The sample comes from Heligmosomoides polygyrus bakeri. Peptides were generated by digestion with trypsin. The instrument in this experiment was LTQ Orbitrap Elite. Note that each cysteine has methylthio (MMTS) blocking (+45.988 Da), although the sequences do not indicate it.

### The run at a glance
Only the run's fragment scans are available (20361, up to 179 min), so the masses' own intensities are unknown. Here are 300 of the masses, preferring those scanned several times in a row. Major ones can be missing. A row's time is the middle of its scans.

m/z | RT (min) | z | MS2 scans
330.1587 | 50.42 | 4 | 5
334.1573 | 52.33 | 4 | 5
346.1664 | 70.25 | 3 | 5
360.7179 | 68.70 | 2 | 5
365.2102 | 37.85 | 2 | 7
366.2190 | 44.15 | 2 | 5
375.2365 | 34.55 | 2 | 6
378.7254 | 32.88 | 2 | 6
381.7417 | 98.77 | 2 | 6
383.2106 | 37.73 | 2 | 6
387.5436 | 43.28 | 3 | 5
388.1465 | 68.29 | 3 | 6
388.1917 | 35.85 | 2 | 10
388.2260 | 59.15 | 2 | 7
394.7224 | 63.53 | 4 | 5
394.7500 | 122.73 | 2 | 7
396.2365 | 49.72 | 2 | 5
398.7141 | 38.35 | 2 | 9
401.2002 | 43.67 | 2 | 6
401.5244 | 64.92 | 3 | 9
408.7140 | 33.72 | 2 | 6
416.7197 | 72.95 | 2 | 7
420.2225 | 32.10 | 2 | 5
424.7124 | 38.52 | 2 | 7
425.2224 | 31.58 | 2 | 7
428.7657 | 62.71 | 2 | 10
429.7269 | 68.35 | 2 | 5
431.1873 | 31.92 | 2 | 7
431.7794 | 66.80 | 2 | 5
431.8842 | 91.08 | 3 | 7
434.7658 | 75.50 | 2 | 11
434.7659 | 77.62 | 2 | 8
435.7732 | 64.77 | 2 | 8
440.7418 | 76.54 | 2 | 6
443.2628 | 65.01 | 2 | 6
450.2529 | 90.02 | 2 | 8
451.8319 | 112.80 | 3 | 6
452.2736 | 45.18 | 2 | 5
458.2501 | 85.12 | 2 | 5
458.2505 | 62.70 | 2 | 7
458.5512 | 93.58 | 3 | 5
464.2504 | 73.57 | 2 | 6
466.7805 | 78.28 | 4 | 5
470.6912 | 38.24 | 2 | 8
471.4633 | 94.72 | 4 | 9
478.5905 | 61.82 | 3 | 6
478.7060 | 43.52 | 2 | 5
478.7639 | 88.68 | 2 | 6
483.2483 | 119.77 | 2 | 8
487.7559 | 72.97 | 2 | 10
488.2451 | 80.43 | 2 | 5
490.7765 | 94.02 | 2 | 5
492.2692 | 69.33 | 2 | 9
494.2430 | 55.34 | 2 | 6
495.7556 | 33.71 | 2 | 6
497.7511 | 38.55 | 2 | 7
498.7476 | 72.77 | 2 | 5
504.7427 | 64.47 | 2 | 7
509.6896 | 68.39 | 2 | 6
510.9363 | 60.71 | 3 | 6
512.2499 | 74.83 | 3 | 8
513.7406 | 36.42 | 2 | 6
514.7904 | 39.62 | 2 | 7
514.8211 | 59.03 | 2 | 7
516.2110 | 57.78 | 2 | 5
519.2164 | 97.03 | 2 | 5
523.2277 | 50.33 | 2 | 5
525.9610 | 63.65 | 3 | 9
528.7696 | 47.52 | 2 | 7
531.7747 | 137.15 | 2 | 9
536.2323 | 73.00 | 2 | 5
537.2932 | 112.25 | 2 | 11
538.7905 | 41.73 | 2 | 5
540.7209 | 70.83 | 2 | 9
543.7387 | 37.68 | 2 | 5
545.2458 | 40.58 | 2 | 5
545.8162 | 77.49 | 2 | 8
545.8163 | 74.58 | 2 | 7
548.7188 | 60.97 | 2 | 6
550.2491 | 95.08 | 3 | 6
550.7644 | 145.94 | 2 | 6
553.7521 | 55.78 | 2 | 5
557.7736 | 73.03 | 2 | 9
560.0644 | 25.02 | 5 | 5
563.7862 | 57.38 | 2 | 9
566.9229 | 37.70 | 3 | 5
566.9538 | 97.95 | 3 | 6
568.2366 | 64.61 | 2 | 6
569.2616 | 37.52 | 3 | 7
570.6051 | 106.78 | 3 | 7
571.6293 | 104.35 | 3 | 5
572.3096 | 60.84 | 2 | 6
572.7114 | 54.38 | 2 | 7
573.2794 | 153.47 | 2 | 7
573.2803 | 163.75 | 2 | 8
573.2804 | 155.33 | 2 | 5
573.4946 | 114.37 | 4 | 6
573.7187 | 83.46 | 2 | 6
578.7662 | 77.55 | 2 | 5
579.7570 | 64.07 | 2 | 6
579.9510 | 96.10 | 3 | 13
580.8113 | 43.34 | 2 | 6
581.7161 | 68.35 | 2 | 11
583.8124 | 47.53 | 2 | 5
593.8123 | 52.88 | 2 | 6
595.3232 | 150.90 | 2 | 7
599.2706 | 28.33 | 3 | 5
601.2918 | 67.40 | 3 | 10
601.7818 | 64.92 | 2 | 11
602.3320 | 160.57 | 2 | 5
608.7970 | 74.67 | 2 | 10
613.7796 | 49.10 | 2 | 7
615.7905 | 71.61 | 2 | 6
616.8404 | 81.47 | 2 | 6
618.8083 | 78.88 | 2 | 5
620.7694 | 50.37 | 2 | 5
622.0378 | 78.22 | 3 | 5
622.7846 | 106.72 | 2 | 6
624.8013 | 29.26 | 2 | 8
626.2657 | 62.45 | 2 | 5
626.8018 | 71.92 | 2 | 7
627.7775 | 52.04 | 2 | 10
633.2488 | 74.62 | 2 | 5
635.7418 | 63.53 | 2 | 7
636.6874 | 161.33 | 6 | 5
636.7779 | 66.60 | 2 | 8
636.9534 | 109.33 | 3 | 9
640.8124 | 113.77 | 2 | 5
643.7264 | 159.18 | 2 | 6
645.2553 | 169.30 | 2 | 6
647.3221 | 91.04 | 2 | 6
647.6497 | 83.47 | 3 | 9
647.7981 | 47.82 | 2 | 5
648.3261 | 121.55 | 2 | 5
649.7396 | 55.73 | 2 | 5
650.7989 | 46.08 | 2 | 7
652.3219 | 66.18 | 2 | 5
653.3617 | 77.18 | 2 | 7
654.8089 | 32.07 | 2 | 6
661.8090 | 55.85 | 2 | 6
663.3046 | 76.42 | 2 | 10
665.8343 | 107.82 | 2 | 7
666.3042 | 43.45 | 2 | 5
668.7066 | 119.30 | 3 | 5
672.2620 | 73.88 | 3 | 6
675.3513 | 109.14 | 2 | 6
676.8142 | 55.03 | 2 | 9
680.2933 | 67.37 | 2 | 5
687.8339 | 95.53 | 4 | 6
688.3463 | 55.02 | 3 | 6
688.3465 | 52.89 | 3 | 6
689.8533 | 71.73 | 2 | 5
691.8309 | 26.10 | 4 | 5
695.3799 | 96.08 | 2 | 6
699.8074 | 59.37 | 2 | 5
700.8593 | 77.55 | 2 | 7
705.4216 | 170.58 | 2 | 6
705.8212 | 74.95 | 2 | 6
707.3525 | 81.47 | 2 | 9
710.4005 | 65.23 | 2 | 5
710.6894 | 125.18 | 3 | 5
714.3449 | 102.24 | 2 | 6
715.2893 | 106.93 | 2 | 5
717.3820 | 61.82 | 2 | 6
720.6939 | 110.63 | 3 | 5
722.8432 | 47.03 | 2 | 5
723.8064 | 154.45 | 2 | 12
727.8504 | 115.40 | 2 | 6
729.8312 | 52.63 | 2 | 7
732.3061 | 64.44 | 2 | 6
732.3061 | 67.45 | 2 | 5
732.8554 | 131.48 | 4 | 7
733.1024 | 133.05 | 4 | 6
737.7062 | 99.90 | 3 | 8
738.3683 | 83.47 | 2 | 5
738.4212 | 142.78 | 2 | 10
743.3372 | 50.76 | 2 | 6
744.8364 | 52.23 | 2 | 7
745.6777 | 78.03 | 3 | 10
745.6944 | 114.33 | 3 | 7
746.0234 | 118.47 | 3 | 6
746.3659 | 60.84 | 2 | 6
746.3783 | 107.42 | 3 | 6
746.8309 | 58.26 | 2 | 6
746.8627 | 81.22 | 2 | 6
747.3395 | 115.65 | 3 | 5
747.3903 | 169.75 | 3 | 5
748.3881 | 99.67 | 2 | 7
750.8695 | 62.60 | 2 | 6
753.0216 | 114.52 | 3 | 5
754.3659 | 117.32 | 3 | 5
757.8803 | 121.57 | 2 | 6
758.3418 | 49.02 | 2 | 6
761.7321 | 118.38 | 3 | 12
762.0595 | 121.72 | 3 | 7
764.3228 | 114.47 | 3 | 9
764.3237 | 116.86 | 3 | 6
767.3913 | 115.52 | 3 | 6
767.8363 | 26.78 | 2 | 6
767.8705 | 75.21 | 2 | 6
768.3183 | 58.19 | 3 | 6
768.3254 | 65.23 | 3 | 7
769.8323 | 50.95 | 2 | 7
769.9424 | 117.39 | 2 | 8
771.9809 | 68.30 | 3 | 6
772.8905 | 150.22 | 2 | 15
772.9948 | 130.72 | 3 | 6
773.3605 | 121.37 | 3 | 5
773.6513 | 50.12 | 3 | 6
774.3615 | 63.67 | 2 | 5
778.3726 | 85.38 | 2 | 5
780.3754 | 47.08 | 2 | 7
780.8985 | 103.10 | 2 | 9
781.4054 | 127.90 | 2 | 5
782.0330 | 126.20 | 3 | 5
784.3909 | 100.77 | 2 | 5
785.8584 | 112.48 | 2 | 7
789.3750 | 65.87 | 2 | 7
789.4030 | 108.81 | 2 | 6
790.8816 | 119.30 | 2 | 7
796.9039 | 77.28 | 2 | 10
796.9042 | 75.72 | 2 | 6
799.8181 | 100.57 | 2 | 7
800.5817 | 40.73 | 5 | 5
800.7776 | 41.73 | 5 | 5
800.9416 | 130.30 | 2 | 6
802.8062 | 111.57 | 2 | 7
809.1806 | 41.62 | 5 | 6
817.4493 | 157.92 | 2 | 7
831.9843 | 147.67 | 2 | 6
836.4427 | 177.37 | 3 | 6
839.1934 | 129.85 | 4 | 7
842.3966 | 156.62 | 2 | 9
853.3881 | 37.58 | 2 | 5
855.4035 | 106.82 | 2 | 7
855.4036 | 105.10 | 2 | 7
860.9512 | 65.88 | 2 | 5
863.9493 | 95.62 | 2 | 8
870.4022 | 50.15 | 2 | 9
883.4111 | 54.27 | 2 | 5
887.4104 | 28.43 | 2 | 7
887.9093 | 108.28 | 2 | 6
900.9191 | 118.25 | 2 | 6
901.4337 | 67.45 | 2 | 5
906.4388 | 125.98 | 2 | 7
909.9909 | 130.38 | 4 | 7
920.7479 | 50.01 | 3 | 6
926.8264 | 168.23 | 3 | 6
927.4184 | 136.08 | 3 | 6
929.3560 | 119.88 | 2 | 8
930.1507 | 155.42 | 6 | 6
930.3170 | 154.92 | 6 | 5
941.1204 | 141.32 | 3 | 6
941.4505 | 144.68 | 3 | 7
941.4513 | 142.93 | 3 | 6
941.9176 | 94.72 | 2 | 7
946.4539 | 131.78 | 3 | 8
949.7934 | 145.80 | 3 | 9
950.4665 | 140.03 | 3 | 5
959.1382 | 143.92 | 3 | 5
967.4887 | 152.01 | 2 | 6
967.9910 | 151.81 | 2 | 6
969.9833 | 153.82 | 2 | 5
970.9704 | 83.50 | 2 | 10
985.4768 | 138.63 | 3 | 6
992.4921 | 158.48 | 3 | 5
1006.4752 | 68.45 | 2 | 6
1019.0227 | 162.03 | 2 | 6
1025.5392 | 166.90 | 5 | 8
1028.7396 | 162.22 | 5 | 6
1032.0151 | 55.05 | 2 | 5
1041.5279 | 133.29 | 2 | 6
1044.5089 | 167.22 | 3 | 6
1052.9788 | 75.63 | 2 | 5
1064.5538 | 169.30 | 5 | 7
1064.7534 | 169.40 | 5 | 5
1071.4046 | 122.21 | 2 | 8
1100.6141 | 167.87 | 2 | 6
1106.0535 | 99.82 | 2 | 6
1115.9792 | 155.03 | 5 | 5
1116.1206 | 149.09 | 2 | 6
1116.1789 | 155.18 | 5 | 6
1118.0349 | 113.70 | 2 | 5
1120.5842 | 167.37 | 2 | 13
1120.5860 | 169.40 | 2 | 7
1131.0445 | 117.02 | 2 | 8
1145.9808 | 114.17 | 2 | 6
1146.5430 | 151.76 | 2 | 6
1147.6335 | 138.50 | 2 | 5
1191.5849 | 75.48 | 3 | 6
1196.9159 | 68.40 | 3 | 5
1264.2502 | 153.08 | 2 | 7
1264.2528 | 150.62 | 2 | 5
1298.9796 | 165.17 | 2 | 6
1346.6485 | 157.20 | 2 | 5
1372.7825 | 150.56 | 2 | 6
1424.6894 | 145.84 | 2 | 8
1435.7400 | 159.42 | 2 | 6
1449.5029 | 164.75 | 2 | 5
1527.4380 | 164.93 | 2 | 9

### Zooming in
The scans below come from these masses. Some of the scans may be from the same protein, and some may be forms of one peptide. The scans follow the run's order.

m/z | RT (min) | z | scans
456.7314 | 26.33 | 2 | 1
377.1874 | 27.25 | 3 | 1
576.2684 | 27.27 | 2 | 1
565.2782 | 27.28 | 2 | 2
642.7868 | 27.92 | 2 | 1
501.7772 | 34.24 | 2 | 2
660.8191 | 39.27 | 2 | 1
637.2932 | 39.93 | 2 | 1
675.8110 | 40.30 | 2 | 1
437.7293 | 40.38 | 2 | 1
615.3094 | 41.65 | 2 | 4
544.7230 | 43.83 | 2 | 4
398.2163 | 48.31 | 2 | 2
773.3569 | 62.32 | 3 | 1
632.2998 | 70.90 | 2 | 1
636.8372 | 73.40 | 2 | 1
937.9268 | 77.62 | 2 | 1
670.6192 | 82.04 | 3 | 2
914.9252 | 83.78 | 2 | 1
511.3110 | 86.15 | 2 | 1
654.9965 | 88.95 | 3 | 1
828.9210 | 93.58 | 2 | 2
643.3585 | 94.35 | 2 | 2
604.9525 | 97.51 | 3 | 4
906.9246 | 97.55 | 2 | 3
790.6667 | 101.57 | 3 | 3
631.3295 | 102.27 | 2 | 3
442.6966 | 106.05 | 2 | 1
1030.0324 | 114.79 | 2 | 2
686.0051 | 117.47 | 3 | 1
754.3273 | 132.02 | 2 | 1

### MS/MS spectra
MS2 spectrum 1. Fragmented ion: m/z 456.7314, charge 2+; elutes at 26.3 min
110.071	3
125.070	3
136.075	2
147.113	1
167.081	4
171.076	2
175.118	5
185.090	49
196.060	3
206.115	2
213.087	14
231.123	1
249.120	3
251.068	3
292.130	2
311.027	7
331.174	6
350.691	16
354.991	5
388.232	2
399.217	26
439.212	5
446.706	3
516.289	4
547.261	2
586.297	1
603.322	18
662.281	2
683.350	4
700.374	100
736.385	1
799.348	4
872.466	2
What it could be:
#1 DPPSQNVR - 0.99
Source protein: EGF-like domain-containing protein (HPBE_LOCUS12017, A0A183FUV5)
Peak labels:
- y1, 175.118
- a2, 185.090
- b2, 213.087
- b3-H2O, 292.130
- y6 2+, 350.691
- y3, 388.232
- y7 2+, 399.217
- y4, 516.289
- y5-NH3, 586.297
- y5, 603.322
- y6-NH3, 683.350
- y6, 700.374

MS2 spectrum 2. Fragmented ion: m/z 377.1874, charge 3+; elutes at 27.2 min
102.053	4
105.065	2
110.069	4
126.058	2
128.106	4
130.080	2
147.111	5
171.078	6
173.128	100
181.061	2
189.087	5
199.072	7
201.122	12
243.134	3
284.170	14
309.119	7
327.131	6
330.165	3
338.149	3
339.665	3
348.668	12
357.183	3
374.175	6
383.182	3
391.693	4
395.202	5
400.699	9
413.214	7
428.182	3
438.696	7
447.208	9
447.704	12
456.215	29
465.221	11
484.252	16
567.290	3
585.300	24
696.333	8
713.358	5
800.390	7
What it could be:
#1 SIESQTAEHK - 0.99
Source protein: EGF-like domain-containing protein (HPBE_LOCUS12017, A0A183FUV5)
Peak labels:
- imm H, 110.069
- y1, 147.111
- a2, 173.128
- b2, 201.122
- IE internal, 243.134
- y2, 284.170
- b3, 330.165
- AEH internal, 338.149
- y6-NH3 2+, 348.668
- y6 2+, 357.183
- y7-H2O 2+, 391.693
- y3-H2O, 395.202
- y7 2+, 400.699
- y3, 413.214
- y8-H2O 2+, 456.215
- y8 2+, 465.221
- y4, 484.252
- y5-H2O, 567.290
- y5, 585.300
- y6-NH3, 696.333
- y6, 713.358
- y7, 800.390

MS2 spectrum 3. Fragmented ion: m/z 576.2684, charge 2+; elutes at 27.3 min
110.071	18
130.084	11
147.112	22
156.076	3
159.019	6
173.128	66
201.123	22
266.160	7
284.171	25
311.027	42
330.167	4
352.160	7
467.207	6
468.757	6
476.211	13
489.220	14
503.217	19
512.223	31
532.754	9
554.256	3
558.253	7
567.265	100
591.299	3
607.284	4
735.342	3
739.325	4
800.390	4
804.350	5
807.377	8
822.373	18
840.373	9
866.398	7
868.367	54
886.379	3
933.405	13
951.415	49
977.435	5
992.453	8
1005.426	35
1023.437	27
Compared with scan 2, the neutral mass is about 21.98 Da heavier. Recurring here: that scan's b2, b3, y1 and y2. Moved by the same mass, divided by the ion's charge: scan 2's y5 to 607.284, y6 to 735.342, y7 to 822.373, y8 2+ to 476.211.
What it could be:
#1 SIESQTAEHK plus a sodium ion in place of a proton (+21.982 Da), site not determined - 0.90
Source protein: EGF-like domain-containing protein (HPBE_LOCUS12017, A0A183FUV5)
Peak labels:
- imm H, 110.071
- y1-NH3, 130.084
- y1, 147.112
- a2, 173.128
- b2, 201.123
- y2-H2O, 266.160
- y2, 284.171
- b3, 330.167
- y8-H2O 2+, 467.207
- y8 2+, 476.211
- b9 2+, 503.217
- y9 2+, 532.754
- parent-H2O 2+, 567.265
- y5, 607.284
- y6, 735.342
- y7, 822.373
- a8, 840.373
- b8, 868.367
- y8-H2O, 933.405
- y8, 951.415
- a9, 977.435
- b9, 1005.426

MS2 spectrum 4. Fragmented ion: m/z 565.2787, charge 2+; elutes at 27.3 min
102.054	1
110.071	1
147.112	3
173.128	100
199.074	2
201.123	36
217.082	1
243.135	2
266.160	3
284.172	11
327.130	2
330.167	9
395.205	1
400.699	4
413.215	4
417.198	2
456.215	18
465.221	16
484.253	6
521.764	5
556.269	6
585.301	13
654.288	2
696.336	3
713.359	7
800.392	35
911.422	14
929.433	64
The same neutral mass as scan 2, at another charge and at about the same time. Shared peaks include that scan's y2, y3, y4, y5, y6, y7, y7 2+ and y8 2+.
What it could be:
#1 SIESQTAEHK - 0.99
Source protein: EGF-like domain-containing protein (HPBE_LOCUS12017, A0A183FUV5)
Peak labels:
- imm E, 102.054
- imm H, 110.071
- y1, 147.112
- a2, 173.128
- ES-H2O internal, 199.074
- b2, 201.123
- ES internal, 217.082
- IE internal, 243.135
- y2-H2O, 266.160
- y2, 284.172
- b3, 330.167
- y3-H2O, 395.205
- y7 2+, 400.699
- y3, 413.215
- b4, 417.198
- y8-H2O 2+, 456.215
- y8 2+, 465.221
- y4, 484.253
- y9 2+, 521.764
- parent-H2O 2+, 556.269
- y5, 585.301
- y6-NH3, 696.336
- y6, 713.359
- y7, 800.392
- y8-H2O, 911.422
- y8, 929.433

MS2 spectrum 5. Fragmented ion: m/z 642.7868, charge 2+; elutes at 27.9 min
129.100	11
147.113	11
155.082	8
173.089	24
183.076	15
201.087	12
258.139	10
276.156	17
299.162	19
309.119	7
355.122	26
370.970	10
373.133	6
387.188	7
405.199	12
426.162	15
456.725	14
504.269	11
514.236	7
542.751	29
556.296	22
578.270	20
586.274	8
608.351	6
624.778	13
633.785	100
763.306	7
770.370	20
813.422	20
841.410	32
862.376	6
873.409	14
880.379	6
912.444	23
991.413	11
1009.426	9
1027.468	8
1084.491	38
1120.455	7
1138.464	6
What it could be:
#1 EAGDAAEHVEEK - 0.99
Source protein: Late embryogenesis abundant protein (HPBE_LOCUS12191, A0A3P8D4H1)
Peak labels:
- y1, 147.113
- a2, 173.089
- b2-H2O, 183.076
- b2, 201.087
- y2, 276.156
- b4-H2O, 355.122
- b4, 373.133
- y3-H2O, 387.188
- y3, 405.199
- b5-H2O, 426.162
- y8 2+, 456.725
- y4, 504.269
- y9 2+, 514.236
- y10 2+, 542.751
- y11 2+, 578.270
- parent-H2O 2+, 633.785
- b8-H2O, 763.306
- y6, 770.370
- y7, 841.410
- b9-H2O, 862.376
- b9, 880.379
- y8, 912.444
- b10-H2O, 991.413
- b10, 1009.426
- y9, 1027.468
- y10, 1084.491
- b11-H2O, 1120.455
- b11, 1138.464

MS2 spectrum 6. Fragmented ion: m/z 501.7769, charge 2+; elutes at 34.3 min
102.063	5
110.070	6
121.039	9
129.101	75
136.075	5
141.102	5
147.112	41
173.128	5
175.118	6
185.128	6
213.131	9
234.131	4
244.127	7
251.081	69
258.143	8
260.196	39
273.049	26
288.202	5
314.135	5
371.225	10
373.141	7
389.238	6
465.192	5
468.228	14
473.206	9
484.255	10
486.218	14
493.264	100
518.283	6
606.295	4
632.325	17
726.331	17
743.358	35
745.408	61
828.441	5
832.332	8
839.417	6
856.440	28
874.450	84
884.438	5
What it could be:
#1 KELNEEIK - 0.99
Source protein: EGF-like domain-containing protein (HPBE_LOCUS12017, A0A183FUV5)
Peak labels:
- y1-H2O, 129.101
- y1, 147.112
- b4-H2O 2+, 234.131
- b2, 258.143
- y2, 260.196
- b3, 371.225
- y3, 389.238
- ELNE internal, 486.218
- parent-NH3 2+, 493.264
- y4, 518.283
- y5, 632.325
- b6-NH3, 726.331
- b6, 743.358
- y6, 745.408
- a7, 828.441
- b7-NH3, 839.417
- b7, 856.440
- y7, 874.450

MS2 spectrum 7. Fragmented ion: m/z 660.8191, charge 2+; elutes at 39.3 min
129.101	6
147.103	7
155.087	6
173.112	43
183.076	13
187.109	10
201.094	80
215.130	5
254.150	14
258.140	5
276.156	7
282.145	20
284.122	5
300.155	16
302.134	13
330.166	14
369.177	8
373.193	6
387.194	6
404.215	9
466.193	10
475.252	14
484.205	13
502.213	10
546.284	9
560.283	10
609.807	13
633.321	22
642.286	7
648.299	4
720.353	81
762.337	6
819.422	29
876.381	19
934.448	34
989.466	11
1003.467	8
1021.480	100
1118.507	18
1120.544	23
What it could be:
#1 EAVSDVSSAAQEK - 0.99
Source protein: Late embryogenesis abundant protein (HPBE_LOCUS12191, A0A3P8D4H1)
Peak labels:
- y1-H2O, 129.101
- b2-H2O, 183.076
- VS internal, 187.109
- y2, 276.156
- b3-H2O, 282.145
- VSD-H2O internal, 284.122
- b3, 300.155
- VSD internal, 302.134
- b4-H2O, 369.177
- y3, 404.215
- y4, 475.252
- b5-H2O, 484.205
- b5, 502.213
- y5, 546.284
- y6, 633.321
- y7, 720.353
- y8, 819.422
- y9, 934.448
- y10-H2O, 1003.467
- y10, 1021.480
- y11, 1120.544

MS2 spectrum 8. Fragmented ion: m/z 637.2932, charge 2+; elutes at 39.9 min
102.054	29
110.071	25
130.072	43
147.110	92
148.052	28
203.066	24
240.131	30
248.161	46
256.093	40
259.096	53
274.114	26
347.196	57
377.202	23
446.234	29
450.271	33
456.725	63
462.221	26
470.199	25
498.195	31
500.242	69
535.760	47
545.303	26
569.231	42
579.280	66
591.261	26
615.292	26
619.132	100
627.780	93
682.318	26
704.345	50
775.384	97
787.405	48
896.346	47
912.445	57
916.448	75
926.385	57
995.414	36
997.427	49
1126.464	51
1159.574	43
What it could be:
#1 DSASHALEDAEK selected as M+1 - 0.99
Source protein: Late embryogenesis abundant protein (HPBE_LOCUS12191, A0A3P8D4H1)
Peak labels:
- imm E, 102.054
- imm H, 110.071
- y1, 147.110
- b2, 203.066
- b3-H2O, 256.093
- y3, 347.196
- y8 2+, 456.725
- y4, 462.221
- a5, 470.199
- b5, 498.195
- y9 2+, 500.242
- y10 2+, 535.760
- b6, 569.231
- y11 2+, 579.280
- y5, 591.261
- parent-H2O 2+, 627.780
- b7, 682.318
- y6, 704.345
- y7, 775.384
- y8, 912.445
- b9, 926.385
- b10, 997.427
- b11, 1126.464

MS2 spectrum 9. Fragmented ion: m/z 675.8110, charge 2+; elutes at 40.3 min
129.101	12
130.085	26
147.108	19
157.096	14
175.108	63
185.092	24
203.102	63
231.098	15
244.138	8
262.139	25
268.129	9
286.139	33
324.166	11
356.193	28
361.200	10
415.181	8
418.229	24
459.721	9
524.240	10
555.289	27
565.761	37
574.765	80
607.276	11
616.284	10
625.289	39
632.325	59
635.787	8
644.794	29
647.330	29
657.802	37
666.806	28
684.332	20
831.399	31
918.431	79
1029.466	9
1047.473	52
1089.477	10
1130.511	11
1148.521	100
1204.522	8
What it could be:
#1 TTTESFEHGVDK - 0.99
Source protein: Late embryogenesis abundant protein (HPBE_LOCUS12191, A0A3P8D4H1)
Peak labels:
- y1-H2O, 129.101
- y1-NH3, 130.085
- GV internal, 157.096
- a2, 175.108
- b2-H2O, 185.092
- b2, 203.102
- TE internal, 231.098
- y2, 262.139
- b3-H2O, 286.139
- b4-H2O, 415.181
- y4, 418.229
- y8 2+, 459.721
- y9 2+, 524.240
- y5, 555.289
- y10-H2O 2+, 565.761
- y10 2+, 574.765
- y11-H2O 2+, 616.284
- y11 2+, 625.289
- parent-H2O 2+, 666.806
- y6, 684.332
- y7, 831.399
- y8, 918.431
- y9-H2O, 1029.466
- y9, 1047.473
- b10, 1089.477
- y10-H2O, 1130.511
- y10, 1148.521

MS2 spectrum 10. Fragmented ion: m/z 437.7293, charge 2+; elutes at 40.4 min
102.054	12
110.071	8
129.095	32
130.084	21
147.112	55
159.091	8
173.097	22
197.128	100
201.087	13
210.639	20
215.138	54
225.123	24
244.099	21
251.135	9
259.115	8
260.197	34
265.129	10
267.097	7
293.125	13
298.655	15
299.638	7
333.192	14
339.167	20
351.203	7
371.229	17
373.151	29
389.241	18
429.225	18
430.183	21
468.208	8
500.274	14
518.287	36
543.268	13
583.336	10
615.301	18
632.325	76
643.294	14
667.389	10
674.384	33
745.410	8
Compared with scan 6, the neutral mass is about 128.10 Da lighter. Shared peaks include scan 6's y1, y2, y3, y4, y5 and y6.
What it could be:
#1 ELNEEIK - 0.99
Source protein: EGF-like domain-containing protein (HPBE_LOCUS12017, A0A183FUV5)
Peak labels:
- a1, 102.054
- y1-NH3, 130.084
- y1, 147.112
- a2, 215.138
- b2-H2O, 225.123
- y4-NH3 2+, 251.135
- y2, 260.197
- b3-H2O, 339.167
- y3-H2O, 371.229
- y3, 389.241
- b4-H2O, 468.208
- y4-H2O, 500.274
- y4, 518.287
- y5-NH3, 615.301
- y5, 632.325
- y6, 745.410

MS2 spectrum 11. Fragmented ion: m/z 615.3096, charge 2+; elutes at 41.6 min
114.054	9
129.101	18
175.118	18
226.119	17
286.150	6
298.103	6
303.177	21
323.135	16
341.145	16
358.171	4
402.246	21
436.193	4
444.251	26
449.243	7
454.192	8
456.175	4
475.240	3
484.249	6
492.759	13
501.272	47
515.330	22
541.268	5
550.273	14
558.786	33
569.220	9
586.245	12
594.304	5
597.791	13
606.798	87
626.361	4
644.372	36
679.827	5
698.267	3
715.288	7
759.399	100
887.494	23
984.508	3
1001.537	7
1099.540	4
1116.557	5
What it could be:
#1 [Acetyl]-ADNKDELVQR - 0.99
Source protein: 14_3_3 domain-containing protein (HPBE_LOCUS13761, A0A183FYM3)
Peak labels:
- b1, 114.054
- y1, 175.118
- y2-NH3, 286.150
- y2, 303.177
- DNK internal, 358.171
- y3, 402.246
- y7 2+, 444.251
- b4-NH3, 454.192
- y8-NH3 2+, 492.759
- y8 2+, 501.272
- y4, 515.330
- y9-NH3 2+, 550.273
- y9 2+, 558.786
- b5-NH3, 569.220
- b5, 586.245
- parent-NH3 2+, 606.798
- y5-H2O, 626.361
- y5, 644.372
- b6-NH3, 698.267
- b6, 715.288
- y6, 759.399
- y7, 887.494
- y8-NH3, 984.508
- y8, 1001.537
- y9-NH3, 1099.540
- y9, 1116.557

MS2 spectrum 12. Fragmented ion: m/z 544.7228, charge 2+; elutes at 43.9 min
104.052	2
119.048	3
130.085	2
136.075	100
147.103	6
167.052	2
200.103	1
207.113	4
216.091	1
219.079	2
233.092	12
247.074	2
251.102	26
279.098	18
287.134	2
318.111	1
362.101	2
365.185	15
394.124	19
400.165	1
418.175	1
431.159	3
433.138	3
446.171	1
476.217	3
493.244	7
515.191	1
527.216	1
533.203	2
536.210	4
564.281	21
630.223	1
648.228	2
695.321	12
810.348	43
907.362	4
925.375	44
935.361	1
What it could be:
#1 YDDMAQSMK - 0.99
Source protein: 14_3_3 domain-containing protein (HPBE_LOCUS13761, A0A183FYM3)
Peak labels:
- imm M, 104.052
- y1-NH3, 130.085
- imm Y, 136.075
- AQ internal, 200.103
- SM internal, 219.079
- DM internal, 247.074
- a2, 251.102
- b2, 279.098
- AQS internal, 287.134
- DMA internal, 318.111
- DDM internal, 362.101
- y3, 365.185
- b3, 394.124
- MAQS internal, 418.175
- DDMA internal, 433.138
- DMAQ internal, 446.171
- y4-NH3, 476.217
- y4, 493.244
- parent-NH3 2+, 536.210
- y5, 564.281
- y6, 695.321
- y7, 810.348
- y8-H2O, 907.362
- y8, 925.375

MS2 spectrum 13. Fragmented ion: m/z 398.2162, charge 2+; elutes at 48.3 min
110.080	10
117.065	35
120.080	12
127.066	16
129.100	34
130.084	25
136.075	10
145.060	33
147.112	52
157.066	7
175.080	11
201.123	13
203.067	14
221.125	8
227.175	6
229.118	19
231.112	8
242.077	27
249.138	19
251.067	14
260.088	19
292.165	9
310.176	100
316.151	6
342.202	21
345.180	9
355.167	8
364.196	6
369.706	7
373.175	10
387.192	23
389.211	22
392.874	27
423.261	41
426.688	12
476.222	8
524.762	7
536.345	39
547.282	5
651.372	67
What it could be:
#1 DGSLLYK - 0.65
Source protein: Dipeptidyl-peptidase IV (A0A8L8Q1P0), if the peptide is right
Peak labels:
- y1-NH3, 130.084
- imm Y, 136.075
- a2, 145.060
- y1, 147.112
- SL internal, 201.123
- LL internal, 227.175
- b3-H2O, 242.077
- b3, 260.088
- y2-H2O, 292.165
- y2, 310.176
- a4, 345.180
- b4, 373.175
- parent-H2O 2+, 389.211
- y3, 423.261
- y4, 536.345

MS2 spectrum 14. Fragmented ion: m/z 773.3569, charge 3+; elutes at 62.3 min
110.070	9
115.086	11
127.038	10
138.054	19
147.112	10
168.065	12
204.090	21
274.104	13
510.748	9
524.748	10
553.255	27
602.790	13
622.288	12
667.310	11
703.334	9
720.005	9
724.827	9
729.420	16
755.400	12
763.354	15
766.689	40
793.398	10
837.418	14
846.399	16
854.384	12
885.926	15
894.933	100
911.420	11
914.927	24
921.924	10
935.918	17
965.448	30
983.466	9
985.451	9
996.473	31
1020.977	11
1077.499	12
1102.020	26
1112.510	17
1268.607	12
What it could be:
#1 ASDLTHSAQHGVEDTTGYVAEK selected as M+2 - 0.90
Source protein: Late embryogenesis abundant protein (HPBE_LOCUS12191, A0A3P8D4H1)
Peak labels:
- imm H, 110.070
- y1, 147.112
- b3, 274.104
- b10 2+, 524.748
- b11 2+, 553.255
- b12 2+, 602.790
- b13 2+, 667.310
- y13 2+, 703.334
- y20 3+, 720.005
- b14 2+, 724.827
- parent-H2O 3+, 766.689
- y16 2+, 846.399
- b17 2+, 854.384
- b9, 911.420
- y17 2+, 914.927
- b18 2+, 935.918
- y18 2+, 965.448
- y9, 983.466
- b19 2+, 985.451
- b20 2+, 1020.977
- y10, 1112.510
- y12, 1268.607

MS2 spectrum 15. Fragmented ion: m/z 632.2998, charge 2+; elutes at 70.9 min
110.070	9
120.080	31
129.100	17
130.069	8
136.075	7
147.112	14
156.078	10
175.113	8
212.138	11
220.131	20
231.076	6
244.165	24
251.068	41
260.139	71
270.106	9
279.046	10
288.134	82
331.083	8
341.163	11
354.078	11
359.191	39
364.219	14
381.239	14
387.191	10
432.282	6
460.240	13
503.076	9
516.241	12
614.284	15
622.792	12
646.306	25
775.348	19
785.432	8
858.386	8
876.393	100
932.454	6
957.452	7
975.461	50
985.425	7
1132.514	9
What it could be: not identified

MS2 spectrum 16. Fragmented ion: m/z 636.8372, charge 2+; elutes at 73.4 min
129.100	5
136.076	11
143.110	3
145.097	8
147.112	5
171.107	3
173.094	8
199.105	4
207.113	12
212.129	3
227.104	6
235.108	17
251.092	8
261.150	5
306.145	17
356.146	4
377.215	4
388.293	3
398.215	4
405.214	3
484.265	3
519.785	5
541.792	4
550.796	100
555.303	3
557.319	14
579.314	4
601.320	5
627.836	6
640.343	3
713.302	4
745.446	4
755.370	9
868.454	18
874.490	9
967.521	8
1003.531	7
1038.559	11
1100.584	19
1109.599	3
What it could be:
#1 YAAVLDELHNK - 0.90
Source protein: EGF-like domain-containing protein (HPBE_LOCUS12017, A0A183FUV5)
Peak labels:
- imm Y, 136.076
- y1, 147.112
- a2, 207.113
- b2, 235.108
- b3, 306.145
- y3, 398.215
- b4, 405.214
- y8 2+, 484.265
- y9 2+, 519.785
- y10 2+, 555.303
- y5, 640.343
- y6, 755.370
- y7, 868.454
- y8, 967.521
- y9, 1038.559
- y10, 1109.599

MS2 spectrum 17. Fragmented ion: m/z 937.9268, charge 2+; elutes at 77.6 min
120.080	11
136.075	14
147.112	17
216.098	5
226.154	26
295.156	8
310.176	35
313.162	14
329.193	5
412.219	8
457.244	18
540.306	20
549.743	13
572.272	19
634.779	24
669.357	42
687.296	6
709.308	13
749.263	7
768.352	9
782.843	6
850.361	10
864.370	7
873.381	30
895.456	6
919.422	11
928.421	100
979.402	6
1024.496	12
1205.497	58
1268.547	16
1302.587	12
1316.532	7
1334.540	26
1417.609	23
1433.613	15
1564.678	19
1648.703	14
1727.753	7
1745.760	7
What it could be:
#1 KPSQVEPEEYDDFYK selected as M+1 - 0.99
Source protein: HATPase_c domain-containing protein (A0A183GNL5)
Peak labels:
- imm F, 120.080
- imm Y, 136.075
- y1, 147.112
- SQ internal, 216.098
- b2, 226.154
- y2, 310.176
- PSQV internal, 412.219
- y3, 457.244
- y4, 572.272
- b6, 669.357
- y5, 687.296
- b12 2+, 709.308
- PEEYDD internal, 749.263
- b13 2+, 782.843
- y6, 850.361
- b14 2+, 864.370
- y14 2+, 873.381
- b8, 895.456
- parent-H2O 2+, 928.421
- y7, 979.402
- b9, 1024.496
- y9, 1205.497
- b11, 1302.587
- y10-H2O, 1316.532
- y10, 1334.540
- b12, 1417.609
- y11, 1433.613
- b13, 1564.678
- y13, 1648.703
- b14, 1727.753
- y14, 1745.760

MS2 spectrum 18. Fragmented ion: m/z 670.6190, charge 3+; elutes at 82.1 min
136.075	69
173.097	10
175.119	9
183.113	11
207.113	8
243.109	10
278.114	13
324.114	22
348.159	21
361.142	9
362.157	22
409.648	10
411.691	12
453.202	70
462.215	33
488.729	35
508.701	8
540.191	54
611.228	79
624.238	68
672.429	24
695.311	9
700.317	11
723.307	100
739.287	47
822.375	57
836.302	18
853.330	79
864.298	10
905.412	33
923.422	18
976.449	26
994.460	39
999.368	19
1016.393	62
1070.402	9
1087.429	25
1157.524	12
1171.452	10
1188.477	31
What it could be:
#1 DAHGNEVVTAYNQASECR - 0.99
Source protein: EGF-like domain-containing protein (HPBE_LOCUS12017, A0A183FUV5)
Peak labels:
- imm Y, 136.075
- y1, 175.119
- NQ internal, 243.109
- YN internal, 278.114
- y2, 324.114
- y6-H2O 2+, 361.142
- b7 2+, 362.157
- b8 2+, 411.691
- b9 2+, 462.215
- b10-H2O 2+, 488.729
- y8 2+, 508.701
- y4, 540.191
- y5, 611.228
- b6, 624.238
- a7, 695.311
- b13 2+, 700.317
- b7, 723.307
- y6, 739.287
- b8, 822.375
- y7-NH3, 836.302
- y7, 853.330
- b9-H2O, 905.412
- b9, 923.422
- b10-H2O, 976.449
- b10, 994.460
- y8-NH3, 999.368
- y8, 1016.393
- y9-NH3, 1070.402
- y9, 1087.429
- b11, 1157.524
- y10-NH3, 1171.452
- y10, 1188.477

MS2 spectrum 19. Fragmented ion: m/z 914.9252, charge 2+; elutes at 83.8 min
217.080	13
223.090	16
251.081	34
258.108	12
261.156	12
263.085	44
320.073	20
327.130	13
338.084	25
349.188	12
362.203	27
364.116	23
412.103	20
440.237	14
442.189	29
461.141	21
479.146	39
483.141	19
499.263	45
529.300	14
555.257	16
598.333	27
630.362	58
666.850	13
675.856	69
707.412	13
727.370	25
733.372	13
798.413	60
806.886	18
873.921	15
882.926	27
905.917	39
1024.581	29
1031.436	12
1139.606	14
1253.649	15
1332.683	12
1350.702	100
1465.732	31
What it could be:
#1 DTM[Oxidation]DPNDLLAEVHTNK - 0.99
Source protein: Transthyretin-like family protein (HPBE_LOCUS9297, A0A183FP05)
Peak labels:
- b2, 217.080
- y2, 261.156
- DPN internal, 327.130
- y3, 362.203
- b3, 364.116
- b4, 479.146
- y4, 499.263
- y5, 598.333
- y12-H2O 2+, 666.850
- y12 2+, 675.856
- y6, 727.370
- y13 2+, 733.372
- y7, 798.413
- y14 2+, 806.886
- parent-CH4SO 2+, 882.926
- parent-H2O 2+, 905.917
- y9, 1024.581
- b9, 1031.436
- y10, 1139.606
- y11, 1253.649
- y12-H2O, 1332.683
- y12, 1350.702
- y13, 1465.732

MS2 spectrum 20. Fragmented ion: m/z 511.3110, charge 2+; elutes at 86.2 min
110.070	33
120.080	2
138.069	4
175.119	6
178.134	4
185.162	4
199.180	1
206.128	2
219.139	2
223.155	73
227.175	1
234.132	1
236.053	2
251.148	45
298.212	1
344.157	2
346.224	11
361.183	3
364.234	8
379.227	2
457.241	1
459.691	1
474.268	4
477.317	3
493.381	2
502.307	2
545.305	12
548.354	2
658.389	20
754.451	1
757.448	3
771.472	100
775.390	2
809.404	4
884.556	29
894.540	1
What it could be:
#1 HILLALGER - 0.99
Source protein: EF-hand domain-containing protein (HPBE_LOCUS20847, A0A183GES0)
Peak labels:
- imm H, 110.070
- y1, 175.119
- IL-CO internal, 199.180
- a2, 223.155
- IL internal, 227.175
- b2, 251.148
- LLA internal, 298.212
- y3-NH3, 344.157
- b3-H2O, 346.224
- y3, 361.183
- b3, 364.234
- y4-NH3, 457.241
- y4, 474.268
- b4, 477.317
- parent-H2O 2+, 502.307
- y5, 545.305
- b5, 548.354
- y6, 658.389
- y7-NH3, 754.451
- y7, 771.472
- y8, 884.556

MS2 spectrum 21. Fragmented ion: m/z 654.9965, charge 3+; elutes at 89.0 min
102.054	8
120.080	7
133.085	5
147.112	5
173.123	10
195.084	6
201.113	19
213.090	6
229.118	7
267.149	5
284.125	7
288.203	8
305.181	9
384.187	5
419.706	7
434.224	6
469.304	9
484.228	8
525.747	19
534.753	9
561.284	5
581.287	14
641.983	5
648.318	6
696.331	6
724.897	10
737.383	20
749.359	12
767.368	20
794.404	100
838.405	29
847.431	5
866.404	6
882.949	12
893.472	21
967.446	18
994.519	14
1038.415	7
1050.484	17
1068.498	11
What it could be:
#1 ITHAADSAAETVGGVFESAK selected as M+2 - 0.99
Source protein: Late embryogenesis abundant protein (HPBE_LOCUS12191, A0A3P8D4H1)
Peak labels:
- imm E, 102.054
- imm F, 120.080
- y1, 147.112
- y3, 305.181
- b8 2+, 384.187
- b9 2+, 419.706
- y4, 434.224
- b10 2+, 484.228
- b11-H2O 2+, 525.747
- b11 2+, 534.753
- y5, 581.287
- parent-H2O 3+, 648.318
- b7, 696.331
- y7, 737.383
- b8-H2O, 749.359
- b8, 767.368
- y8, 794.404
- b9, 838.405
- y9, 893.472
- b10, 967.446
- y10, 994.519
- b11-H2O, 1050.484
- b11, 1068.498

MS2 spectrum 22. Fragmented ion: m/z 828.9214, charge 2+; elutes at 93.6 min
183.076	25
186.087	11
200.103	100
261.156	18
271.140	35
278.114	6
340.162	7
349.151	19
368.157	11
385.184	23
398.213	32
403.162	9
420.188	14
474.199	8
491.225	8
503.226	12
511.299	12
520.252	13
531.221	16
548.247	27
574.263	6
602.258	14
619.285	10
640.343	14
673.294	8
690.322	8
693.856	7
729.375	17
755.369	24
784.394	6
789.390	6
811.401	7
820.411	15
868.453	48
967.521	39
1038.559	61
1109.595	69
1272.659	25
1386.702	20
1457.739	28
Against scan 16, this peptide measures about 384.17 Da heavier. Shared peaks include that scan's y3, y5, y6, y7, y8, y9 and y10. Shifted by that mass: scan 16's b2 to 619.285 (b6 here), b3 to 690.322 (b7 here), b4 to 789.390 (b8 here).
What it could be:
#1 AQANYAAVLDELHNK - 0.99
Source protein: EGF-like domain-containing protein (HPBE_LOCUS12017, A0A183FUV5)
Peak labels:
- b2-NH3, 183.076
- AN internal, 186.087
- b2, 200.103
- y2, 261.156
- b3, 271.140
- NY internal, 278.114
- ANY internal, 349.151
- b4-NH3, 368.157
- b4, 385.184
- y3, 398.213
- ANYA internal, 420.188
- y4, 511.299
- a5, 520.252
- b5-NH3, 531.221
- b5, 548.247
- b6-NH3, 602.258
- b6, 619.285
- y5, 640.343
- b7-NH3, 673.294
- b7, 690.322
- y12 2+, 693.856
- y13 2+, 729.375
- y6, 755.369
- y14-H2O 2+, 784.394
- b8, 789.390
- parent-NH3 2+, 820.411
- y7, 868.453
- y8, 967.521
- y9, 1038.559
- y10, 1109.595
- y11, 1272.659
- y12, 1386.702
- y13, 1457.739

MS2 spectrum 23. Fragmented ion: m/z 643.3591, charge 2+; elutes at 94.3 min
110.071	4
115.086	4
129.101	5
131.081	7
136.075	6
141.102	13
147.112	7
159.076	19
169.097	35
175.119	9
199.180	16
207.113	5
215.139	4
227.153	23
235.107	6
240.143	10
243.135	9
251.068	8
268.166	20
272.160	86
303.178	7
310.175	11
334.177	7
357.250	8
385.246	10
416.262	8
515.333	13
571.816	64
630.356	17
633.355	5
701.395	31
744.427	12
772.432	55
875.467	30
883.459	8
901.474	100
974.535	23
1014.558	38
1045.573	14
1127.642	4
What it could be:
#1 SALIEAADVIQR - 0.99
Source protein: Late embryogenesis abundant protein (HPBE_LOCUS12191, A0A3P8D4H1)
Peak labels:
- a2, 131.081
- b2, 159.076
- y1, 175.119
- IE-CO internal, 215.139
- IE internal, 243.135
- b3, 272.160
- y2, 303.178
- a4, 357.250
- b4, 385.246
- y3, 416.262
- y4, 515.333
- y5, 630.356
- y6, 701.395
- y7, 772.432
- y8-H2O, 883.459
- y8, 901.474
- y9, 1014.558
- y10, 1127.642

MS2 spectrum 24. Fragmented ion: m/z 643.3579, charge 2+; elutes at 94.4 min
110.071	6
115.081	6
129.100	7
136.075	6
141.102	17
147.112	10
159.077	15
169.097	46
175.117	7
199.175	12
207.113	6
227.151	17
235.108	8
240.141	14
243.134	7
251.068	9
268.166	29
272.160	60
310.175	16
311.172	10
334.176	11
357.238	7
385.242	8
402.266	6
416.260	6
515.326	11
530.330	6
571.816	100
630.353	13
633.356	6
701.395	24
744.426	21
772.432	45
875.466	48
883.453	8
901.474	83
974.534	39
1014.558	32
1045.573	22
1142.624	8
The same precursor as scan 23 and at about the same time. Recurring here: that scan's y1, y3, y4, y5, y6, y7, y8 and y9.
What it could be:
#1 SALIEAADVIQR - 0.99
Source protein: Late embryogenesis abundant protein (HPBE_LOCUS12191, A0A3P8D4H1)
Peak labels:
- b2, 159.077
- y1, 175.117
- b3, 272.160
- b4, 385.242
- y3, 416.260
- y4, 515.326
- y5, 630.353
- y6, 701.395
- y7, 772.432
- y8-H2O, 883.453
- y8, 901.474
- y9, 1014.558

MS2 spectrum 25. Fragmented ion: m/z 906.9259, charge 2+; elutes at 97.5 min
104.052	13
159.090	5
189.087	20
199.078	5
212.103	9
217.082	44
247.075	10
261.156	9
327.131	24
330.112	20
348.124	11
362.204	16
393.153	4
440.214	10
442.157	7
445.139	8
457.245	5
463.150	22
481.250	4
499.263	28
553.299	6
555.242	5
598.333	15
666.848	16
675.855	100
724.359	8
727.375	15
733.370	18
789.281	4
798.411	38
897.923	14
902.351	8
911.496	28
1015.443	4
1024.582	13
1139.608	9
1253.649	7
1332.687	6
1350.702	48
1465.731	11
Against scan 19, this peptide measures about 16.00 Da lighter. Recurring here: that scan's y7, y9, y10, y11, y12, y12 2+, y13 and y13 2+. Shifted by that mass: that scan's b3 to 348.124, b4 to 463.150, b9 to 1015.443.
What it could be:
#1 DTMDPNDLLAEVHTNK - 0.99
Source protein: Transthyretin-like family protein (HPBE_LOCUS9297, A0A183FP05)
Peak labels:
- imm M, 104.052
- a2, 189.087
- PN internal, 212.103
- b2, 217.082
- MD internal, 247.075
- y2, 261.156
- DPN internal, 327.131
- b3-H2O, 330.112
- b3, 348.124
- y3, 362.204
- PNDL internal, 440.214
- DPND internal, 442.157
- b4-H2O, 445.139
- b4, 463.150
- y4-H2O, 481.250
- y4, 499.263
- PNDLL internal, 553.299
- y5, 598.333
- y12-H2O 2+, 666.848
- y12 2+, 675.855
- y13-H2O 2+, 724.359
- y6, 727.375
- y13 2+, 733.370
- b7, 789.281
- y7, 798.411
- parent-H2O 2+, 897.923
- b8, 902.351
- y8, 911.496
- b9, 1015.443
- y9, 1024.582
- y10, 1139.608
- y11, 1253.649
- y12-H2O, 1332.687
- y12, 1350.702
- y13, 1465.731

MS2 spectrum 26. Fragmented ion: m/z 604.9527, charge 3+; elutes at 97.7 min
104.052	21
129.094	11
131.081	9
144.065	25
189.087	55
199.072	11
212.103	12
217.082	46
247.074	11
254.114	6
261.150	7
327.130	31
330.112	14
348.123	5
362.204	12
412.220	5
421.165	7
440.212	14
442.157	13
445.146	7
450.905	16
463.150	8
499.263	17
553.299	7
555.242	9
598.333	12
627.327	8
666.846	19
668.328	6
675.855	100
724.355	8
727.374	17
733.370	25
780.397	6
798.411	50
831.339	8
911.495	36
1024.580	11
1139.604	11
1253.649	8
Same neutral mass as scan 25, in a different charge state and at about the same time. The peaks in common include that scan's y6, y7, y8, y9, y10, y11, y12 2+ and y13 2+.
What it could be:
#1 DTMDPNDLLAEVHTNK - 0.99
Source protein: Transthyretin-like family protein (HPBE_LOCUS9297, A0A183FP05)
Peak labels:
- imm M, 104.052
- y2 2+, 131.081
- a2, 189.087
- b2-H2O, 199.072
- PN internal, 212.103
- b2, 217.082
- MD internal, 247.074
- DPN internal, 327.130
- b3-H2O, 330.112
- b3, 348.123
- y3, 362.204
- PNDL internal, 440.212
- DPND internal, 442.157
- b4, 463.150
- y4, 499.263
- PNDLL internal, 553.299
- y5, 598.333
- y11 2+, 627.327
- y12-H2O 2+, 666.846
- y12 2+, 675.855
- y6, 727.374
- y13 2+, 733.370
- y7-H2O, 780.397
- y7, 798.411
- y8, 911.495
- y9, 1024.580
- y10, 1139.604
- y11, 1253.649

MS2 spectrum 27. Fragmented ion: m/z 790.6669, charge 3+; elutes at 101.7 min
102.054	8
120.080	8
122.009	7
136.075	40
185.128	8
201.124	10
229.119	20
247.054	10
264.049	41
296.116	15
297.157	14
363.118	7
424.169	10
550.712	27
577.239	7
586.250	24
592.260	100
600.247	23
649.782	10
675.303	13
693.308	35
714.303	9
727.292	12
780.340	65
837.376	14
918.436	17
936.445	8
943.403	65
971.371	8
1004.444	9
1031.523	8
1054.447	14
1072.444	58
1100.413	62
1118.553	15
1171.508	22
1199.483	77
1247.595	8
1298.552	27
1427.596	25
What it could be:
#1 CNVDLGHGEEVVEYSTPAQCK - 0.99
Source protein: EGF-like domain-containing protein (HPBE_LOCUS12017, A0A183FUV5)
Peak labels:
- imm E, 102.054
- a1, 122.009
- imm Y, 136.075
- DL-CO internal, 201.124
- DL internal, 229.119
- b2, 264.049
- PAQ internal, 297.157
- b3, 363.118
- y3, 424.169
- b10 2+, 550.712
- y5, 592.260
- b11 2+, 600.247
- b12 2+, 649.782
- y6-H2O, 675.303
- y6, 693.308
- b13 2+, 714.303
- y7, 780.340
- y8, 943.403
- b9, 971.371
- y18 2+, 1004.444
- y9-H2O, 1054.447
- y9, 1072.444
- b10, 1100.413
- y10, 1171.508
- b11, 1199.483
- b12, 1298.552
- b13, 1427.596

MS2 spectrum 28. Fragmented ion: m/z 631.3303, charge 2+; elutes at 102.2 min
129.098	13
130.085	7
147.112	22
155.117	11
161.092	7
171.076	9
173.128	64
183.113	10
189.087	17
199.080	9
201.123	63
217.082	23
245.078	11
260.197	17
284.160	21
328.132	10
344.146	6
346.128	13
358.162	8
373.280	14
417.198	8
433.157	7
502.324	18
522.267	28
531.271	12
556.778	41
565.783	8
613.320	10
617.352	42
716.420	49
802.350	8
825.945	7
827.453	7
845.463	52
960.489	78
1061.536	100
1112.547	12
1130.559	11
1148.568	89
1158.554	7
What it could be:
#1 LSTDEVDELLK - 0.99
Source protein: EF-hand domain-containing protein (HPBE_LOCUS20847, A0A183GES0)
Peak labels:
- y1-NH3, 130.085
- y1, 147.112
- ST-CO internal, 161.092
- ST-H2O internal, 171.076
- a2, 173.128
- b2-H2O, 183.113
- ST internal, 189.087
- b2, 201.123
- TD internal, 217.082
- DE internal, 245.078
- y2, 260.197
- b3-H2O, 284.160
- DEV internal, 344.146
- DEL internal, 358.162
- y3, 373.280
- b4, 417.198
- STDE internal, 433.157
- y4, 502.324
- y9-H2O 2+, 522.267
- y9 2+, 531.271
- y10-H2O 2+, 565.783
- y5, 617.352
- y6, 716.420
- y7-H2O, 827.453
- y7, 845.463
- y8, 960.489
- y9, 1061.536
- y10-H2O, 1130.559
- y10, 1148.568

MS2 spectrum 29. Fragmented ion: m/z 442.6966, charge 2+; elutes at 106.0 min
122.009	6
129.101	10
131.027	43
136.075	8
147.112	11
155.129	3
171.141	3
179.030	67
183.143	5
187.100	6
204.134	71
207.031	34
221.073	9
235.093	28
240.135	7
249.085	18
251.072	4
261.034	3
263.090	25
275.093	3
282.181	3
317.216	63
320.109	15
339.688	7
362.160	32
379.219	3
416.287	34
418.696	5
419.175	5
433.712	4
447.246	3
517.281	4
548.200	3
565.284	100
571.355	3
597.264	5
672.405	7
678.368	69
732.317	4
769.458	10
What it could be:
#1 GCLCVIGK - 0.99
Source protein: EGF-like domain-containing protein (HPBE_LOCUS12017, A0A183FUV5)
Peak labels:
- y1-H2O, 129.101
- y1, 147.112
- a2, 179.030
- y2, 204.134
- CL-CO internal, 235.093
- CL internal, 263.090
- y3, 317.216
- b3, 320.109
- y6 2+, 339.688
- LCV internal, 362.160
- y4, 416.287
- CVIG internal, 419.175
- y5, 565.284
- y6, 678.368

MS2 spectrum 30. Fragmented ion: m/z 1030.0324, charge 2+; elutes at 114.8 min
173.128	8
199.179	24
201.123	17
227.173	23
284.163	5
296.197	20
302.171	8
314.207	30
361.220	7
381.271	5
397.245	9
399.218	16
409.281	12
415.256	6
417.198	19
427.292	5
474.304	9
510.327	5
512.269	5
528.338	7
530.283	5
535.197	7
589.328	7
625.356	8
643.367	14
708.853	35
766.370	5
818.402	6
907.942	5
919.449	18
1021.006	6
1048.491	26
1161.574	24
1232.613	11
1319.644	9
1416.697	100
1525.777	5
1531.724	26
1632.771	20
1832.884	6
What it could be:
#1 LISLTDPSALETNDDLSVR - 0.99
Source protein: HATPase_c domain-containing protein (A0A183GNL5)
Peak labels:
- IS-CO internal, 173.128
- a2, 199.179
- IS internal, 201.123
- b2, 227.173
- SLT-H2O internal, 284.163
- b3-H2O, 296.197
- SLT internal, 302.171
- b3, 314.207
- y3, 361.220
- b4-H2O, 409.281
- ISLT internal, 415.256
- SLTD internal, 417.198
- b4, 427.292
- y4, 474.304
- b5-H2O, 510.327
- b5, 528.338
- y5, 589.328
- b6-H2O, 625.356
- b6, 643.367
- y13 2+, 708.853
- y14 2+, 766.370
- y7, 818.402
- y17-H2O 2+, 907.942
- y8, 919.449
- y9, 1048.491
- y10, 1161.574
- y11, 1232.613
- y12, 1319.644
- y13, 1416.697
- y14, 1531.724
- y15, 1632.771
- y17, 1832.884

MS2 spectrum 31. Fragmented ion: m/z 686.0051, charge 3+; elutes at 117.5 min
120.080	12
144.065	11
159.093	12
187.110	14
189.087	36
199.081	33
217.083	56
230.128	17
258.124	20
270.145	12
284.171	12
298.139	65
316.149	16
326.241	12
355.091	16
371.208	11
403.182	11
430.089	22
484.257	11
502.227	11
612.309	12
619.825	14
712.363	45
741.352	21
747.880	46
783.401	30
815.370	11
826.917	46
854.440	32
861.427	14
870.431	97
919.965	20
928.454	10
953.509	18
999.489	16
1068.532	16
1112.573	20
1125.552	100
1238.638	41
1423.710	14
What it could be:
#1 DTVSSAAGQIGDVLEQAEHK selected as M+1 - 0.99
Source protein: Late embryogenesis abundant protein (HPBE_LOCUS12191, A0A3P8D4H1)
Peak labels:
- a2, 189.087
- b2, 217.083
- y2, 284.171
- b3-H2O, 298.139
- b3, 316.149
- b4, 403.182
- y4, 484.257
- y5, 612.309
- y11 2+, 619.825
- y13 2+, 712.363
- y6, 741.352
- y14 2+, 747.880
- y15 2+, 783.401
- y16 2+, 826.917
- y7, 854.440
- y17-H2O 2+, 861.427
- y17 2+, 870.431
- y18 2+, 919.965
- y8, 953.509
- y9, 1068.532
- y10, 1125.552
- y11, 1238.638
- y13, 1423.710

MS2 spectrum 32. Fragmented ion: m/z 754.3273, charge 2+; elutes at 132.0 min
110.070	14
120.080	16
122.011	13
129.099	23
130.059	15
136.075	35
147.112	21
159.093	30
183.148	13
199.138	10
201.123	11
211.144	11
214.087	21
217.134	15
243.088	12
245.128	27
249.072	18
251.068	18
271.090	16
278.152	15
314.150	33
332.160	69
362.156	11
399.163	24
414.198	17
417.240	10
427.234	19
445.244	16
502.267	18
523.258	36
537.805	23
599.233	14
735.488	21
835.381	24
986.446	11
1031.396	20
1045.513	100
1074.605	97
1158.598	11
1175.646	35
What it could be: unknown

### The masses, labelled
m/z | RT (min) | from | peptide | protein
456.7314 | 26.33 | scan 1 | DPPSQNVR | EGF-like domain-containing protein (A0A183FUV5)
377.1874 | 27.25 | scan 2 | SIESQTAEHK | EGF-like domain-containing protein (A0A183FUV5)
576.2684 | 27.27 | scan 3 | SIESQTAEHK + a sodium ion in place of a proton (+21.982 Da) (site open) | EGF-like domain-containing protein (A0A183FUV5)
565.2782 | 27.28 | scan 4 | SIESQTAEHK | EGF-like domain-containing protein (A0A183FUV5)
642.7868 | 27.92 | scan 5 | EAGDAAEHVEEK | Late embryogenesis abundant protein (A0A3P8D4H1)
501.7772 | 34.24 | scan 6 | KELNEEIK | EGF-like domain-containing protein (A0A183FUV5)
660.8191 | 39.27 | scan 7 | EAVSDVSSAAQEK | Late embryogenesis abundant protein (A0A3P8D4H1)
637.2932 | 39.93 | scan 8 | DSASHALEDAEK selected as M+1 | Late embryogenesis abundant protein (A0A3P8D4H1)
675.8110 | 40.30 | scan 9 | TTTESFEHGVDK | Late embryogenesis abundant protein (A0A3P8D4H1)
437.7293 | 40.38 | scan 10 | ELNEEIK | EGF-like domain-containing protein (A0A183FUV5)
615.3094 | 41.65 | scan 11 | [Acetyl]-ADNKDELVQR | 14_3_3 domain-containing protein (A0A183FYM3)
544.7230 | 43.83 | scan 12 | YDDMAQSMK | 14_3_3 domain-containing protein (A0A183FYM3)
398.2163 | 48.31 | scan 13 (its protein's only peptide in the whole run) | DGSLLYK (uncertain) | Dipeptidyl-peptidase IV (A0A8L8Q1P0), if the peptide is right (rests on one peptide)
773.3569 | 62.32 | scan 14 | ASDLTHSAQHGVEDTTGYVAEK selected as M+2 | Late embryogenesis abundant protein (A0A3P8D4H1)
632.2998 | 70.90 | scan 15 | no label | -
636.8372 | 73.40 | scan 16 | YAAVLDELHNK | EGF-like domain-containing protein (A0A183FUV5)
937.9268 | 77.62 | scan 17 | KPSQVEPEEYDDFYK selected as M+1 | HATPase_c domain-containing protein (A0A183GNL5)
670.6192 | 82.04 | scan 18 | DAHGNEVVTAYNQASECR | EGF-like domain-containing protein (A0A183FUV5)
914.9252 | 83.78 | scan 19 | DTM[Oxidation]DPNDLLAEVHTNK | Transthyretin-like family protein (A0A183FP05)
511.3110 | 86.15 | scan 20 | HILLALGER | EF-hand domain-containing protein (A0A183GES0)
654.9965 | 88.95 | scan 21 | ITHAADSAAETVGGVFESAK selected as M+2 | Late embryogenesis abundant protein (A0A3P8D4H1)
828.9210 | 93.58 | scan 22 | AQANYAAVLDELHNK | EGF-like domain-containing protein (A0A183FUV5)
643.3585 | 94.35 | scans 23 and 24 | SALIEAADVIQR | Late embryogenesis abundant protein (A0A3P8D4H1)
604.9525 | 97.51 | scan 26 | DTMDPNDLLAEVHTNK | Transthyretin-like family protein (A0A183FP05)
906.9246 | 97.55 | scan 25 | DTMDPNDLLAEVHTNK | Transthyretin-like family protein (A0A183FP05)
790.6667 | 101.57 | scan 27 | CNVDLGHGEEVVEYSTPAQCK | EGF-like domain-containing protein (A0A183FUV5)
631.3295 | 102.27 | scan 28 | LSTDEVDELLK | EF-hand domain-containing protein (A0A183GES0)
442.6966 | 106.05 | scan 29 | GCLCVIGK | EGF-like domain-containing protein (A0A183FUV5)
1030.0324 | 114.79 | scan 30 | LISLTDPSALETNDDLSVR | HATPase_c domain-containing protein (A0A183GNL5)
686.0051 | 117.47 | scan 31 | DTVSSAAGQIGDVLEQAEHK selected as M+1 | Late embryogenesis abundant protein (A0A3P8D4H1)
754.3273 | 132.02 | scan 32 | no label | -

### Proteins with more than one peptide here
- Scans 1, 2, 3, 4, 6, 10, 16, 18, 22, 27 and 29: 9 peptides of EGF-like domain-containing protein (HPBE_LOCUS12017, A0A183FUV5). These scans cover residues 101-121, 123-140, 164-181, 211-218, 225-239 and 253-260 of its 291 residues.
- Scans 5, 7, 8, 9, 14, 21, 23, 24 and 31: 8 peptides of Late embryogenesis abundant protein (HPBE_LOCUS12191, A0A3P8D4H1). These scans cover residues 9-28, 130-141, 189-208, 412-423, 463-475, 571-592, 747-758 and 1074-1085 of its 1120 residues.
- Scans 11 and 12: 2 peptides of 14_3_3 domain-containing protein (HPBE_LOCUS13761, A0A183FYM3). These scans cover residues 2-11 and 21-29 of its 249 residues.
- Scans 17 and 30: 2 peptides of HATPase_c domain-containing protein (A0A183GNL5). These scans cover residues 57-75 and 279-293 of its 721 residues.
- Scans 20 and 28: 2 peptides of EF-hand domain-containing protein (HPBE_LOCUS20847, A0A183GES0). These scans cover residues 111-130 of its 157 residues.